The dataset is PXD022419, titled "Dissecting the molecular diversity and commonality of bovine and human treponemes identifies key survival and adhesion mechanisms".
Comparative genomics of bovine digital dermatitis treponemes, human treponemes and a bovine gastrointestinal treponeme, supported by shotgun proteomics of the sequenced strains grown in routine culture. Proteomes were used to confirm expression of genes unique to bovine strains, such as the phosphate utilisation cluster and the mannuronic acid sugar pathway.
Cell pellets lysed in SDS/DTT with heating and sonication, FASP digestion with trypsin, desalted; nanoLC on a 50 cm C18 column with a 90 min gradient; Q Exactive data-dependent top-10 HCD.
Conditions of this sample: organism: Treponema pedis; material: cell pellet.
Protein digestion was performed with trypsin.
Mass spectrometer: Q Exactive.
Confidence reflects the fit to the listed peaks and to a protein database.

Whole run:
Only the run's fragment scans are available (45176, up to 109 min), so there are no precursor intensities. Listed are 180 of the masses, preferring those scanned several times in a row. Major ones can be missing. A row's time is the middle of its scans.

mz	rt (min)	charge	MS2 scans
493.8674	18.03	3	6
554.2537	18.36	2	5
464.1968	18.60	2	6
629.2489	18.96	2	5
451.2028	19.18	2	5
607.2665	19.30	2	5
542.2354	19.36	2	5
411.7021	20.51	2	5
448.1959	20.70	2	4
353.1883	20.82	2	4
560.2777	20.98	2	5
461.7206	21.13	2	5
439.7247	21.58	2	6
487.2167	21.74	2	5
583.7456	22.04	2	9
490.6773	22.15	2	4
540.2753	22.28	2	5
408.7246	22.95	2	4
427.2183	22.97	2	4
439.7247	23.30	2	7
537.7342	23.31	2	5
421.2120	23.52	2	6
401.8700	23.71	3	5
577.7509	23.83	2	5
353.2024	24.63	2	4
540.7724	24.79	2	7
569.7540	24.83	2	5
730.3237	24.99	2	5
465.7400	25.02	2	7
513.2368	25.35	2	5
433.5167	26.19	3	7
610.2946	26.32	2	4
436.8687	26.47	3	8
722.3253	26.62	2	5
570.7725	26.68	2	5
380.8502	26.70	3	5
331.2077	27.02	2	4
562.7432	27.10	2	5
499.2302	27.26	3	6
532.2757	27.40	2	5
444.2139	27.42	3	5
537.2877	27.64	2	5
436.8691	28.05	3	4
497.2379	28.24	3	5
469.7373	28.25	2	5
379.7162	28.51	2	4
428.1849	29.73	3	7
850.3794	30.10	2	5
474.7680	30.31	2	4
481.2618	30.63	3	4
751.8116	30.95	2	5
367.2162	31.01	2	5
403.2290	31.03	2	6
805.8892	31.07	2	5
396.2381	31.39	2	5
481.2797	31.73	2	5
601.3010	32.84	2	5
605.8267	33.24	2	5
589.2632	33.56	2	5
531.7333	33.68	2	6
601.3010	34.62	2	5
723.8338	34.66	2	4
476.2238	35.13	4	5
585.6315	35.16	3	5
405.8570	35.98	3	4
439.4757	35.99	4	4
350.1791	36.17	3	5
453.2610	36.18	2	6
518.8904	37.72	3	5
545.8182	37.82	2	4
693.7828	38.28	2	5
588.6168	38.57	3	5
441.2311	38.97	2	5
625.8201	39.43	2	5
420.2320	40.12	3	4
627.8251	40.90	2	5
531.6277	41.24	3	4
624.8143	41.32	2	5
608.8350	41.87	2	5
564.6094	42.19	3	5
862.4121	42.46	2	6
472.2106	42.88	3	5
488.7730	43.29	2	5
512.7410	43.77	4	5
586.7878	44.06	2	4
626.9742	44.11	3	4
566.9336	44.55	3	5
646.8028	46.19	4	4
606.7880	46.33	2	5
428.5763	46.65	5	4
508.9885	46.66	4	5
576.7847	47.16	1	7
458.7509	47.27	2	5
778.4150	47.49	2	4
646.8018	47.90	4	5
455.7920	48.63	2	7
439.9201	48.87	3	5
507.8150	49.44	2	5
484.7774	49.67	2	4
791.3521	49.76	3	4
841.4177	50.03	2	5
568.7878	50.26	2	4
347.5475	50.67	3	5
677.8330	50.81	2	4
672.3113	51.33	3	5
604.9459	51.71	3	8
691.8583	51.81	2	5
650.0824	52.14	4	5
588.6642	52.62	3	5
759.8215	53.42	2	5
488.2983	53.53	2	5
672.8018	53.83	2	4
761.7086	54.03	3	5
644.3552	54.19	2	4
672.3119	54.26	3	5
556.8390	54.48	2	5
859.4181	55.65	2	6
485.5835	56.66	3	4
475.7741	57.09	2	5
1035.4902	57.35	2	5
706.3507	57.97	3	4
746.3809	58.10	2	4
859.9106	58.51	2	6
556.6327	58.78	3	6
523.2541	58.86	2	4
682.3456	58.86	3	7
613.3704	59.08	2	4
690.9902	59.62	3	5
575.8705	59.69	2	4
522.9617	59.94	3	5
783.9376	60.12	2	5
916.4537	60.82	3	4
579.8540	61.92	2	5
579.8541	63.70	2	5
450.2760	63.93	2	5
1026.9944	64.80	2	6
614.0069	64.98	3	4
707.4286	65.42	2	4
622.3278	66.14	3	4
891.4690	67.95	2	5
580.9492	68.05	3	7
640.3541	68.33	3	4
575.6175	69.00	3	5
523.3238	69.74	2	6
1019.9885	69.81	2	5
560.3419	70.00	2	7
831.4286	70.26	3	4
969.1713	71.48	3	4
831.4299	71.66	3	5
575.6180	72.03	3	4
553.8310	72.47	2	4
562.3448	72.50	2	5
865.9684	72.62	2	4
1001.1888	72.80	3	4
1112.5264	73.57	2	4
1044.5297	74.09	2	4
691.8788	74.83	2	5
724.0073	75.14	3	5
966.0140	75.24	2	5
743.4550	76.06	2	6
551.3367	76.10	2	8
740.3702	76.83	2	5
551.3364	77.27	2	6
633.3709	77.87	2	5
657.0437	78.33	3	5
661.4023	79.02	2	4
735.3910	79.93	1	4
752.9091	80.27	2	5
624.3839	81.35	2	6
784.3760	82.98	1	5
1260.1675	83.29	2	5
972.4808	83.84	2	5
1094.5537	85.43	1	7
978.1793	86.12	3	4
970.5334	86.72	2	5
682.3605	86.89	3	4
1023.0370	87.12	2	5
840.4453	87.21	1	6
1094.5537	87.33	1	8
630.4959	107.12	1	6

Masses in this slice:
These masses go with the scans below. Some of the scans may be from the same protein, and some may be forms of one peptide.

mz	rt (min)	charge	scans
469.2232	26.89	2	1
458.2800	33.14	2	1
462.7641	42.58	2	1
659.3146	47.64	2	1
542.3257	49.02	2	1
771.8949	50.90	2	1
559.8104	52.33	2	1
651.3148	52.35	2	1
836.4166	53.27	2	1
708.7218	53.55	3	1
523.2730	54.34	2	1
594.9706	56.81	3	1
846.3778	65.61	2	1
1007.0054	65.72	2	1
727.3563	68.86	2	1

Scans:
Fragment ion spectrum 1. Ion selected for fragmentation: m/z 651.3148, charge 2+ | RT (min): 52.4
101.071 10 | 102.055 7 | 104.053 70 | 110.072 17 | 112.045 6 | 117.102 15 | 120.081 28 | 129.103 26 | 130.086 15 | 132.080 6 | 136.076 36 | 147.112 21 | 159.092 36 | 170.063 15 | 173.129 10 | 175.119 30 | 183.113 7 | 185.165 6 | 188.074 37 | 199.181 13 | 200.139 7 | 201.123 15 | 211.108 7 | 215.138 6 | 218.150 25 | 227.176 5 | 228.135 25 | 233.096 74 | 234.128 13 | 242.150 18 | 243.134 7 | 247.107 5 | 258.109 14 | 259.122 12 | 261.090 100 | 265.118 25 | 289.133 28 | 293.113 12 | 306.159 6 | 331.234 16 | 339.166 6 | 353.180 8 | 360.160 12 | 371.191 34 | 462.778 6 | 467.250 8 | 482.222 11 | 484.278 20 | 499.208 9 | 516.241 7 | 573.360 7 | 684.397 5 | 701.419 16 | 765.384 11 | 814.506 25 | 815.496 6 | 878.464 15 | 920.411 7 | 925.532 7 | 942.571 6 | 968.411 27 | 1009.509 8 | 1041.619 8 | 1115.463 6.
Peptide candidates:
* EYMLINSFER: 0.90
Protein: Rpn family recombination-promoting nuclease/putative transposase (TPE_2762, S6A9A5, Treponema pedis)
Peak assignments: a1 (102.055); Imm-M (104.053); Imm-F (120.081); Imm-Y (136.076); y1 (175.119); a2 (265.118); b2 (293.113); y6 (765.384); y7 (878.464); y8 (1009.509)
Another precursor seems to contribute: MEVQLQELIAK [z=2] - y1 (147.112); y2 (218.150); b2 (261.090); y3 (331.234); b3 (360.160); y5 (573.360); y6 (701.419); y9 (1041.619)

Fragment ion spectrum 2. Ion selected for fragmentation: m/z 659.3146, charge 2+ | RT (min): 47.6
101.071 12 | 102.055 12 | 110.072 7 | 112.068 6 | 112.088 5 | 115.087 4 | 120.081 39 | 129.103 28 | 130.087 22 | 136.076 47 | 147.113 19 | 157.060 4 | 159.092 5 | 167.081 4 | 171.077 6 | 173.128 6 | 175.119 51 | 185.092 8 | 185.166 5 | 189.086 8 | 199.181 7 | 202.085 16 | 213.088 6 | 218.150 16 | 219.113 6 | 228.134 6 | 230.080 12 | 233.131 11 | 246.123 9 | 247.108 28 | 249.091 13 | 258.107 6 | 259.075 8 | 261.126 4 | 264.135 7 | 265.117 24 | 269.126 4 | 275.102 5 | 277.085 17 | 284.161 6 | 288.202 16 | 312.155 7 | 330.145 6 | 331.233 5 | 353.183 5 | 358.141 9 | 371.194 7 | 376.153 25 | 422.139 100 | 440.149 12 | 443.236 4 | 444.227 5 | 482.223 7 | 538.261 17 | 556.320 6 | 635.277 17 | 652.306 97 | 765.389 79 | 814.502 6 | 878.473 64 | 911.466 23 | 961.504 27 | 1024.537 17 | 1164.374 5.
Compared with scan 1, this peptide measures about 16.00 Da heavier. Recurring here: that scan's y1, y6 and y7.
Peptide candidates:
* EYM(ox)LINSFER: 0.99
Protein: Rpn family recombination-promoting nuclease/putative transposase (TPE_2762, S6A9A5, Treponema pedis)
Peak assignments: a1 (102.055); Imm-R-NH3 (112.088); Imm-F (120.081); Imm-Y (136.076); y1 (175.119); int. IN (228.134); int. M(ox)L-CO (233.131); int. M(ox)L (261.126); a2 (265.117); b2-H2O (275.102); b3-CH4SO (376.153); b3-H2O (422.139); b3 (440.149); y4 (538.261); y5-NH3 (635.277); y5 (652.306); y6 (765.389); y7 (878.473); y8-CH4SO (961.504)

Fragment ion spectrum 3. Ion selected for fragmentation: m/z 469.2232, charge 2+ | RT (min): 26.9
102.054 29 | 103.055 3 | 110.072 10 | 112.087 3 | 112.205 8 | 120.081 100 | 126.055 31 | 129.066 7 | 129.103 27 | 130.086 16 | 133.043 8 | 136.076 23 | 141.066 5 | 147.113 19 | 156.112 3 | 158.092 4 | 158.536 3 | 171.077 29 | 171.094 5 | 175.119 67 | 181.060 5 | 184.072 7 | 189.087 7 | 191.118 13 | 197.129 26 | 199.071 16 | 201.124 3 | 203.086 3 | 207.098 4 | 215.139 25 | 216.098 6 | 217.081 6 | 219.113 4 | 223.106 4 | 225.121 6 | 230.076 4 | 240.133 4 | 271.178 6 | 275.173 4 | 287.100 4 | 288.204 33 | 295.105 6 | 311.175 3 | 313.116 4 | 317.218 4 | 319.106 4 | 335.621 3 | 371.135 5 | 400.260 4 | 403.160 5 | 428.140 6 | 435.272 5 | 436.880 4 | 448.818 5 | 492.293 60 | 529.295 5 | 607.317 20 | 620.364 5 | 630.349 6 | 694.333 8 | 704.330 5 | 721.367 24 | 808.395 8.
Peptide candidates:
* ESNDGFIR: 0.99
Protein: Rpn family recombination-promoting nuclease/putative transposase (TPE_2762, S6A9A5, Treponema pedis)
Peak assignments: a1 (102.054); Imm-R-NH3 (112.087); Imm-F (120.081); y1-NH3 (158.092); y1 (175.119); a2 (189.087); b2-H2O (199.071); b2 (217.081); int. ND (230.076); y2-NH3 (271.178); int. NDG (287.100); y2 (288.204); b3-H2O (313.116); b4-H2O (428.140); y3 (435.272); y4 (492.293); y5 (607.317); y6-NH3 (704.330); y6 (721.367); y7 (808.395)

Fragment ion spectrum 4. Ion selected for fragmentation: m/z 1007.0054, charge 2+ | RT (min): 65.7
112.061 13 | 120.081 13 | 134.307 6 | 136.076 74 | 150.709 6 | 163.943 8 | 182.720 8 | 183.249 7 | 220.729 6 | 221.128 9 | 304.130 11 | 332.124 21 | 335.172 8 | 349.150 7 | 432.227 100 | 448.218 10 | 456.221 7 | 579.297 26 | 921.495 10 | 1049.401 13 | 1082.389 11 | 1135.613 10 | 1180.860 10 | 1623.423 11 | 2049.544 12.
Peptide candidates:
* EGYGQTELTLATGIFPGMK: 0.90
Protein: AMP-binding protein (TPE_0985, S6A3E1, Treponema pedis)
Peak assignments: Imm-F (120.081); Imm-Y (136.076); b3-H2O (332.124); y3 (335.172); int. YGQ (349.150); y4 (432.227); y5 (579.297); y9 (921.495); y11 (1135.613)

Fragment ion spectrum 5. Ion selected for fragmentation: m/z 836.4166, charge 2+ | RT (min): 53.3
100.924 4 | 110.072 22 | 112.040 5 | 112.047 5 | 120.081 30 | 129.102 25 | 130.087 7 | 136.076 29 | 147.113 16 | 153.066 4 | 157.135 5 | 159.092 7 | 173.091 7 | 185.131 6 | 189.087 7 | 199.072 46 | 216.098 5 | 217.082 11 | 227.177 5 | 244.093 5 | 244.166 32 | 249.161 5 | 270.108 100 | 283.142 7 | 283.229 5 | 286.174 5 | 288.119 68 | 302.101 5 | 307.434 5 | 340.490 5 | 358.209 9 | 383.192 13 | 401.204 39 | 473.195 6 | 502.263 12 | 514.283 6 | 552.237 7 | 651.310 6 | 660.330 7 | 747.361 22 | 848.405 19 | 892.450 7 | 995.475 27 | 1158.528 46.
Peptide candidates:
* DTALLYFTSGTSGNPK: 0.99
Protein: AMP-binding protein (TPE_0985, S6A3E1, Treponema pedis)
Peak assignments: Imm-F (120.081); y1-H2O (129.102); y1-NH3 (130.087); Imm-Y (136.076); y1 (147.113); int. TA (173.091); a2 (189.087); b2-H2O (199.072); b2 (217.082); int. LL (227.177); y2 (244.166); b3-H2O (270.108); int. TAL (286.174); b3 (288.119); y3 (358.209); b4-H2O (383.192); b4 (401.204); y5 (502.263); b5 (514.283); y7 (660.330); y8 (747.361); y9 (848.405); y10 (995.475); y11 (1158.528)

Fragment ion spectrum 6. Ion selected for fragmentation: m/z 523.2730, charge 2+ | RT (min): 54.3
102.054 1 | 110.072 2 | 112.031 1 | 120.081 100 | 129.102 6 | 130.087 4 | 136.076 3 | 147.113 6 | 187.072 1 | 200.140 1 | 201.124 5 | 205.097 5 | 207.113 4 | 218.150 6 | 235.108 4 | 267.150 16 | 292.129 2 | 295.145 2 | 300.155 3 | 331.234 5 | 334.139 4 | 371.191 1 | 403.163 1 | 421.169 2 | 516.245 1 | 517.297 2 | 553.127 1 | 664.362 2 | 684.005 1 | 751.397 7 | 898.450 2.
Peptide candidates:
* FFSFGELAK: 0.99
Protein: AMP-binding protein (TPE_0985, S6A3E1, Treponema pedis)
Peak assignments: Imm-E (102.054); Imm-F (120.081); y1-H2O (129.102); y1-NH3 (130.087); y1 (147.113); int. GE (187.072); y2-H2O (200.140); y2-NH3 (201.124); int. FG (205.097); int. FS-CO (207.113); y2 (218.150); int. FS (235.108); a2 (267.150); int. SFG (292.129); b2 (295.145); int. GEL (300.155); y3 (331.234); int. FGE (334.139); int. GELA (371.191); int. SFGE (421.169); y5 (517.297); y6 (664.362); y7 (751.397)

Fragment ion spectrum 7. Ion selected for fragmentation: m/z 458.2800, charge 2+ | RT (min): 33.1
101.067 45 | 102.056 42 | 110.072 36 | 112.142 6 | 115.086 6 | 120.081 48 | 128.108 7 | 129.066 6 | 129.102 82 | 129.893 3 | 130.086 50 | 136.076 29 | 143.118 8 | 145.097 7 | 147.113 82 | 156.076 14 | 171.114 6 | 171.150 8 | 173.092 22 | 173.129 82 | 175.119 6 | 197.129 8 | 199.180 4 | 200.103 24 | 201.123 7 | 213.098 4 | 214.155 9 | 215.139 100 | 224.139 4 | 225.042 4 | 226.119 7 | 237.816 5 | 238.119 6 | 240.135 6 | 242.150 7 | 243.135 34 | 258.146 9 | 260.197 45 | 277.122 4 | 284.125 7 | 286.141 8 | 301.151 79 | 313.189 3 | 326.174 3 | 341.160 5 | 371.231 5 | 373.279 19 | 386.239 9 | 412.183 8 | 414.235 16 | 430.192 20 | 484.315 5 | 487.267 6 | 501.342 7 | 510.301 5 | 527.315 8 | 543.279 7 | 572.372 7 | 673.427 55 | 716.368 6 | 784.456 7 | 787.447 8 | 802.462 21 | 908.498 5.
Peptide candidates:
* LETAQILK: 0.99
Protein: Rpn family recombination-promoting nuclease/putative transposase (TPE_2762, S6A9A5, Treponema pedis)
Peak assignments: Imm-E (102.056); y1-H2O (129.102); y1-NH3 (130.086); y1 (147.113); a2 (215.139); b2 (243.135); y2 (260.197); int. TAQ (301.151); int. AQI (313.189); b3-H2O (326.174); y3 (373.279); int. TAQI (414.235); int. ETAQ (430.192); y4-NH3 (484.315); y4 (501.342); b5 (543.279); y5 (572.372); y6 (673.427); y7-H2O (784.456); y7 (802.462)

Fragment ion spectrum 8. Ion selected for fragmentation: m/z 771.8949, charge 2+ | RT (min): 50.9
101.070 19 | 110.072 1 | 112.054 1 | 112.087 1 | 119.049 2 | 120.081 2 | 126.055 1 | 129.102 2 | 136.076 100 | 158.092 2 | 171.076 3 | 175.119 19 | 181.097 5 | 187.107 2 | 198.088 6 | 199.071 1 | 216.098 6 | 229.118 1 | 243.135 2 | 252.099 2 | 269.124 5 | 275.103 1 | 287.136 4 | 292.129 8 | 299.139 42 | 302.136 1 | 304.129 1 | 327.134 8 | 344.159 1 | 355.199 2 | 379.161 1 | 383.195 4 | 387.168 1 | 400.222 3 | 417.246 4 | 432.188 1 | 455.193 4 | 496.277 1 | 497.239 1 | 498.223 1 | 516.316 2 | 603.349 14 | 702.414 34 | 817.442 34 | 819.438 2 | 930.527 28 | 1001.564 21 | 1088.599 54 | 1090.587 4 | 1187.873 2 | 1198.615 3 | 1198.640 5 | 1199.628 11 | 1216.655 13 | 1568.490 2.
Peptide candidates:
* YYQSAIDVSVLER: 0.99
Protein: Rpn family recombination-promoting nuclease/putative transposase (TPE_2762, S6A9A5, Treponema pedis)
Peak assignments: Imm-Q (101.070); Imm-R-NH3 (112.087); Imm-Y (136.076); y1-NH3 (158.092); y1 (175.119); int. VS (187.107); int. QS-H2O (198.088); int. QS (216.098); int. ID (229.118); int. LE (243.135); y2-NH3 (287.136); int. YQ (292.129); a2 (299.139); int. DVS (302.136); b2 (327.134); int. YQS (379.161); y3-NH3 (400.222); y3 (417.246); b3 (455.193); y4 (516.316); y5 (603.349); y6 (702.414); y7 (817.442); y8 (930.527); y9 (1001.564); y10 (1088.599); y11-H2O (1198.640); y11-NH3 (1199.628); y11 (1216.655)

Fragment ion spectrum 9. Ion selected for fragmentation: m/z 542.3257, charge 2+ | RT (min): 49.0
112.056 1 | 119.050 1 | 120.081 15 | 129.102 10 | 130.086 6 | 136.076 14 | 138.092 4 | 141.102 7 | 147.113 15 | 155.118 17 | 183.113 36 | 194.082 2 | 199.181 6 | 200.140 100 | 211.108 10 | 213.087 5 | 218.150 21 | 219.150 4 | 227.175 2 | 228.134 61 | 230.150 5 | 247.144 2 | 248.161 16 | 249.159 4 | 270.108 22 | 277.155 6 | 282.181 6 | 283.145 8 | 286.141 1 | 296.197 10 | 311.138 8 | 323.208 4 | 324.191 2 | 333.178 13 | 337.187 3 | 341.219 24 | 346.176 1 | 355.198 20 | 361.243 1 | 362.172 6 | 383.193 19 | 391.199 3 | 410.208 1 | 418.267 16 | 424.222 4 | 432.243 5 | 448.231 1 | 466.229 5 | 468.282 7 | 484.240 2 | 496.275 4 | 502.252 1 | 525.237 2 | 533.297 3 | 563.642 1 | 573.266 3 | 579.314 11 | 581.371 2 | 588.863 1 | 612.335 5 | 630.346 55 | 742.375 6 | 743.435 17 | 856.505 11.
Peptide candidates:
* NLLLPDGITK: 0.99
Protein: Rpn family recombination-promoting nuclease/putative transposase (TPE_2762, S6A9A5, Treponema pedis)
Peak assignments: y1-H2O (129.102); y1-NH3 (130.086); y1 (147.113); int. LL-CO (199.181); a2 (200.140); b2-NH3 (211.108); int. PD (213.087); int. LL (227.175); b2 (228.134); y2-H2O (230.150); y2 (248.161); int. PDG (270.108); int. DGI (286.141); b3-H2O (323.208); b3-NH3 (324.191); b3 (341.219); y3 (361.243); int. LPDG (383.193); y4 (418.267); int. PDGIT (484.240); y5 (533.297); y6-H2O (612.335); y6 (630.346); y7 (743.435); y8 (856.505)
Another precursor seems to contribute: LNIYFVDAK [z=2] - y2 (218.150); y3 (333.178); y4 (432.243); y5 (579.314); y6 (742.375)

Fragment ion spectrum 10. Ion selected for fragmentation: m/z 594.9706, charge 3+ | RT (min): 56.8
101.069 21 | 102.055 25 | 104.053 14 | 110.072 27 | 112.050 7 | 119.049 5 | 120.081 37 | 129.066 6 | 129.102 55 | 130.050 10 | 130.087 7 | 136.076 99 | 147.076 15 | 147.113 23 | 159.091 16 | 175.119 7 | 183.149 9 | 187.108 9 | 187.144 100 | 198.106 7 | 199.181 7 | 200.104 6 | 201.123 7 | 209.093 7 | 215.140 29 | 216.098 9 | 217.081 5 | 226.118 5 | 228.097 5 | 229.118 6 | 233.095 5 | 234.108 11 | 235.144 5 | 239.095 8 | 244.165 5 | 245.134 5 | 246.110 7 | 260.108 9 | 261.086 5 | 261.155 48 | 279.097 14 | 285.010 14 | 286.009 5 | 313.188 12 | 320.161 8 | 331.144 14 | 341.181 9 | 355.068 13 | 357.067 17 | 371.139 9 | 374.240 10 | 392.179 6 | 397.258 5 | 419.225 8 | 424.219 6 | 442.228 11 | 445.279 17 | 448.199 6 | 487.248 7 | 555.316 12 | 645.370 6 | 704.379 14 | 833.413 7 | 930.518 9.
Peptide candidates: unassigned

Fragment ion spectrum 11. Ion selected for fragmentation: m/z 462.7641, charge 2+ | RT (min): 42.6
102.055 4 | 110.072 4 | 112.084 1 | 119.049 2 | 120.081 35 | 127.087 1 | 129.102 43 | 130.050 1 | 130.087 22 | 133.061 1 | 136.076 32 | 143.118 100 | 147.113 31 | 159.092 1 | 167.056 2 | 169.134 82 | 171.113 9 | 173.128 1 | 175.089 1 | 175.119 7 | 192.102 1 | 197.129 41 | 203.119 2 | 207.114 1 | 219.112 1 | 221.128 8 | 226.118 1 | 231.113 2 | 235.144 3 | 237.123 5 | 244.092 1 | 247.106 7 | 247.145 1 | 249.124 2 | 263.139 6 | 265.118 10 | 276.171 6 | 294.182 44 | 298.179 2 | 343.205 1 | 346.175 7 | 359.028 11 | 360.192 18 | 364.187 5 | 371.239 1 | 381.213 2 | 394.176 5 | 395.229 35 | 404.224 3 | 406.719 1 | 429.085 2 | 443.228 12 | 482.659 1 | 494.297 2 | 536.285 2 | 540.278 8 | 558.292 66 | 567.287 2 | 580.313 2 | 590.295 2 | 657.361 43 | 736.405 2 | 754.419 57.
Peptide candidates:
* GLPVYTFK: 0.99
Protein: Rpn family recombination-promoting nuclease/putative transposase (TPE_2762, S6A9A5, Treponema pedis)
Peak assignments: Imm-F (120.081); y1-H2O (129.102); y1-NH3 (130.087); Imm-Y (136.076); a2 (143.118); y1 (147.113); int. PV-CO (169.134); b2 (171.113); int. PV (197.129); int. TF-CO (221.128); int. TF-H2O (231.113); int. VY-CO (235.144); int. YT-CO (237.123); int. YT-H2O (247.106); int. TF (249.124); int. VY (263.139); int. YT (265.118); y2-H2O (276.171); y2 (294.182); int. VYT-H2O (346.175); int. PVY (360.192); int. VYT (364.187); y3 (395.229); y4-H2O (540.278); y4 (558.292); y5 (657.361); y6-H2O (736.405); y6 (754.419)

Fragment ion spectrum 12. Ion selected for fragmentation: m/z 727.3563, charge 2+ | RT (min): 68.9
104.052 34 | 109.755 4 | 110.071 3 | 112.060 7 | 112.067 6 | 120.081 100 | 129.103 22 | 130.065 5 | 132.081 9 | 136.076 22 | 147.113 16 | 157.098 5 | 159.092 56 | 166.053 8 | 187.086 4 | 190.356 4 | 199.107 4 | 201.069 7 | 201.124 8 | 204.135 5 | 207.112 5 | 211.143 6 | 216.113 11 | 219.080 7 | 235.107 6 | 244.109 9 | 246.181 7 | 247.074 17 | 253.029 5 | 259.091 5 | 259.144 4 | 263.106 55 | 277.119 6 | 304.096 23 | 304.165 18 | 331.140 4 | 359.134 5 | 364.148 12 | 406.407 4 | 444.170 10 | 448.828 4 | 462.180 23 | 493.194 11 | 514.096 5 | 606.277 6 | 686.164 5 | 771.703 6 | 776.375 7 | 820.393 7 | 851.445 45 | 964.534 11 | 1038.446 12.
Peptide candidates:
* MDGWISFEELVK: 0.99
Protein: AMP-binding protein (TPE_0985, S6A3E1, Treponema pedis)
Peak assignments: Imm-M (104.052); Imm-F (120.081); y1-H2O (129.103); y1 (147.113); Imm-W (159.092); int. IS (201.124); int. SF-CO (207.112); int. GW-CO (216.113); a2 (219.080); int. SF (235.107); int. GW (244.109); y2 (246.181); b2 (247.074); int. EE (259.091); int. FE (277.119); b3 (304.096); int. DGW (359.134); int. SFE (364.148); int. SFEE (493.194); y7 (851.445); y8 (964.534)

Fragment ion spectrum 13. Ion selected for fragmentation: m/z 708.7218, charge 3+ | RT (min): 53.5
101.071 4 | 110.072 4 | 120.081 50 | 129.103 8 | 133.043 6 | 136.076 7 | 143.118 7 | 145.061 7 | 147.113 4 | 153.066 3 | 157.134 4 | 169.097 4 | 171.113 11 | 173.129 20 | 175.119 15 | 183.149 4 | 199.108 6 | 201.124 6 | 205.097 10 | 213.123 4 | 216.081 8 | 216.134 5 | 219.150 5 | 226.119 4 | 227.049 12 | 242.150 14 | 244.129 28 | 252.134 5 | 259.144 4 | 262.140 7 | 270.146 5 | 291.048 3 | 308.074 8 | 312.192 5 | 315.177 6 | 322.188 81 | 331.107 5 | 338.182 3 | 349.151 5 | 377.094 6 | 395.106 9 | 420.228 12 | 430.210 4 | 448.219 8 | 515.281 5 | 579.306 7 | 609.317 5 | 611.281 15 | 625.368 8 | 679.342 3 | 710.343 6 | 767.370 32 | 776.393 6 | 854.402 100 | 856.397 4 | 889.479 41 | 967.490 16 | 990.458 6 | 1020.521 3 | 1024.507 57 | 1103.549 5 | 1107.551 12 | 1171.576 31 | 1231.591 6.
Peptide candidates:
* IGAIAVPATVQLASHDIEYR: 0.90
Protein: AMP-binding protein (TPE_0985, S6A3E1, Treponema pedis)
Peak assignments: Imm-Q (101.071); Imm-H (110.072); Imm-Y (136.076); a2 (143.118); b2 (171.113); y1 (175.119); b3 (242.150); y2 (338.182); y8 (990.458); y9 (1103.549); y10 (1231.591)
Another precursor seems to contribute: SGVFGISGVSSDFR [z=2] - b2 (145.061); b3 (244.129); y2 (322.188); b5 (448.219); y5 (611.281); y6 (710.343); y7 (767.370); y8 (854.402); y9 (967.490); y10 (1024.507); y11 (1171.576)

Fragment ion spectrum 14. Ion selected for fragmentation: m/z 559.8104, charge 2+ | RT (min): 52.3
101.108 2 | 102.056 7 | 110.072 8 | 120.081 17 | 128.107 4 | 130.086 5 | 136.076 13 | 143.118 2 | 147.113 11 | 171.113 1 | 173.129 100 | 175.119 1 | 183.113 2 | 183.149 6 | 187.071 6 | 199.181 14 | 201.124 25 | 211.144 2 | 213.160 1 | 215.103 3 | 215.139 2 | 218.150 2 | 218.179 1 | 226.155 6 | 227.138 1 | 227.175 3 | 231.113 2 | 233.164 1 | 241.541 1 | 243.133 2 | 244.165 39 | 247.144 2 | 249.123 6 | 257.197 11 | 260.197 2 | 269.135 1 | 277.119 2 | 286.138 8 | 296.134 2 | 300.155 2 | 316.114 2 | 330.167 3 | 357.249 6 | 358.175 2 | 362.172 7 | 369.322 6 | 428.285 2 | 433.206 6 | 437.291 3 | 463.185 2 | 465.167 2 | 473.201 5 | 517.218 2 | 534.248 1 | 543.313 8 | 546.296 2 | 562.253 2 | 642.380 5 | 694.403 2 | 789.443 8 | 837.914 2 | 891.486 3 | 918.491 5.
Peptide candidates:
* SLEFVDALPK: 0.99
Protein: AMP-binding protein (TPE_0985, S6A3E1, Treponema pedis)
Peak assignments: Imm-K (101.108); Imm-E (102.056); Imm-F (120.081); y1-NH3 (130.086); y1 (147.113); a2 (173.129); b2-H2O (183.113); int. LP-CO (183.149); int. DA (187.071); b2 (201.124); int. LP (211.144); int. VD (215.103); int. LE-CO (215.139); y2-H2O (226.155); y2-NH3 (227.138); int. LE (243.133); y2 (244.165); int. FV (247.144); int. EF-CO (249.123); int. EF (277.119); int. VDA (286.138); int. DAL (300.155); b3 (330.167); y3 (357.249); int. FVD (362.172); y4 (428.285); int. FVDA (433.206); y5 (543.313); y6 (642.380); y7 (789.443); y8 (918.491)

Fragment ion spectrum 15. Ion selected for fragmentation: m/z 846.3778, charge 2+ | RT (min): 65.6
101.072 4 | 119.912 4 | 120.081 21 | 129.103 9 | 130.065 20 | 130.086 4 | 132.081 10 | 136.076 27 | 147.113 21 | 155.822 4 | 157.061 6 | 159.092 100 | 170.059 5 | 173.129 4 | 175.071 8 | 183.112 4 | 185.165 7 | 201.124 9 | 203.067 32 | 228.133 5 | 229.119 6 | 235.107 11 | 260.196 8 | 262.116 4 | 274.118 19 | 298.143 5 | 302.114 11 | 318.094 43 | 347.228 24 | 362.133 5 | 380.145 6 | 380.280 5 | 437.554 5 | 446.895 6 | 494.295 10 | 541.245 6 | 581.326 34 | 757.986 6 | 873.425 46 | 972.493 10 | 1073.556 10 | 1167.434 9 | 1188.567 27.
Peptide candidates:
* SDDWDTVYESFSLK: 0.99
Protein: AMP-binding protein (TPE_0985, S6A3E1, Treponema pedis)
Peak assignments: Imm-F (120.081); y1-H2O (129.103); y1-NH3 (130.086); Imm-Y (136.076); y1 (147.113); Imm-W (159.092); int. TV-CO (173.129); a2 (175.071); int. TV-H2O (183.112); int. TV (201.124); b2 (203.067); int. SF (235.107); y2 (260.196); int. DW-CO (274.118); int. DW (302.114); b3 (318.094); y3 (347.228); int. YES-H2O (362.133); int. YES (380.145); y4 (494.295); y5 (581.326); y7 (873.425); y8 (972.493); y9 (1073.556); y10 (1188.567)

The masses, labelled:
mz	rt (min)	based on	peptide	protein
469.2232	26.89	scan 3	ESNDGFIR	Rpn family recombination-promoting nuclease/putative transposase (S6A9A5)
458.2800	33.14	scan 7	LETAQILK	Rpn family recombination-promoting nuclease/putative transposase (S6A9A5)
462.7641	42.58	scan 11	GLPVYTFK	Rpn family recombination-promoting nuclease/putative transposase (S6A9A5)
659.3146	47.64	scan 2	EYM(ox)LINSFER	Rpn family recombination-promoting nuclease/putative transposase (S6A9A5)
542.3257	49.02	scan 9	NLLLPDGITK	Rpn family recombination-promoting nuclease/putative transposase (S6A9A5)
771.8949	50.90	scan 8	YYQSAIDVSVLER	Rpn family recombination-promoting nuclease/putative transposase (S6A9A5)
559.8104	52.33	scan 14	SLEFVDALPK	AMP-binding protein (S6A3E1)
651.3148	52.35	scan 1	EYMLINSFER	Rpn family recombination-promoting nuclease/putative transposase (S6A9A5)
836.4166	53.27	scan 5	DTALLYFTSGTSGNPK	AMP-binding protein (S6A3E1)
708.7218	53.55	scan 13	IGAIAVPATVQLASHDIEYR	AMP-binding protein (S6A3E1)
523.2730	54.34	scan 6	FFSFGELAK	AMP-binding protein (S6A3E1)
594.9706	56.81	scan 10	unassigned	-
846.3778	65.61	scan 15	SDDWDTVYESFSLK	AMP-binding protein (S6A3E1)
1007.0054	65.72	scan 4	EGYGQTELTLATGIFPGMK	AMP-binding protein (S6A3E1)
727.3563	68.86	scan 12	MDGWISFEELVK	AMP-binding protein (S6A3E1)

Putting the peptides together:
- Scans 1, 2, 3, 7, 8, 9 and 11: 6 peptides of Rpn family recombination-promoting nuclease/putative transposase (TPE_2762, S6A9A5, Treponema pedis). These scans cover residues 17-29, 53-60, 68-77, 104-111, 129-138 and 174-181 of its 204 residues.
- Scans 4, 5, 6, 12, 13, 14 and 15: 7 peptides of AMP-binding protein (TPE_0985, S6A3E1, Treponema pedis). These scans cover residues 12-25, 60-68, 108-127, 168-179, 198-213, 343-361 and 525-534 of its 549 residues.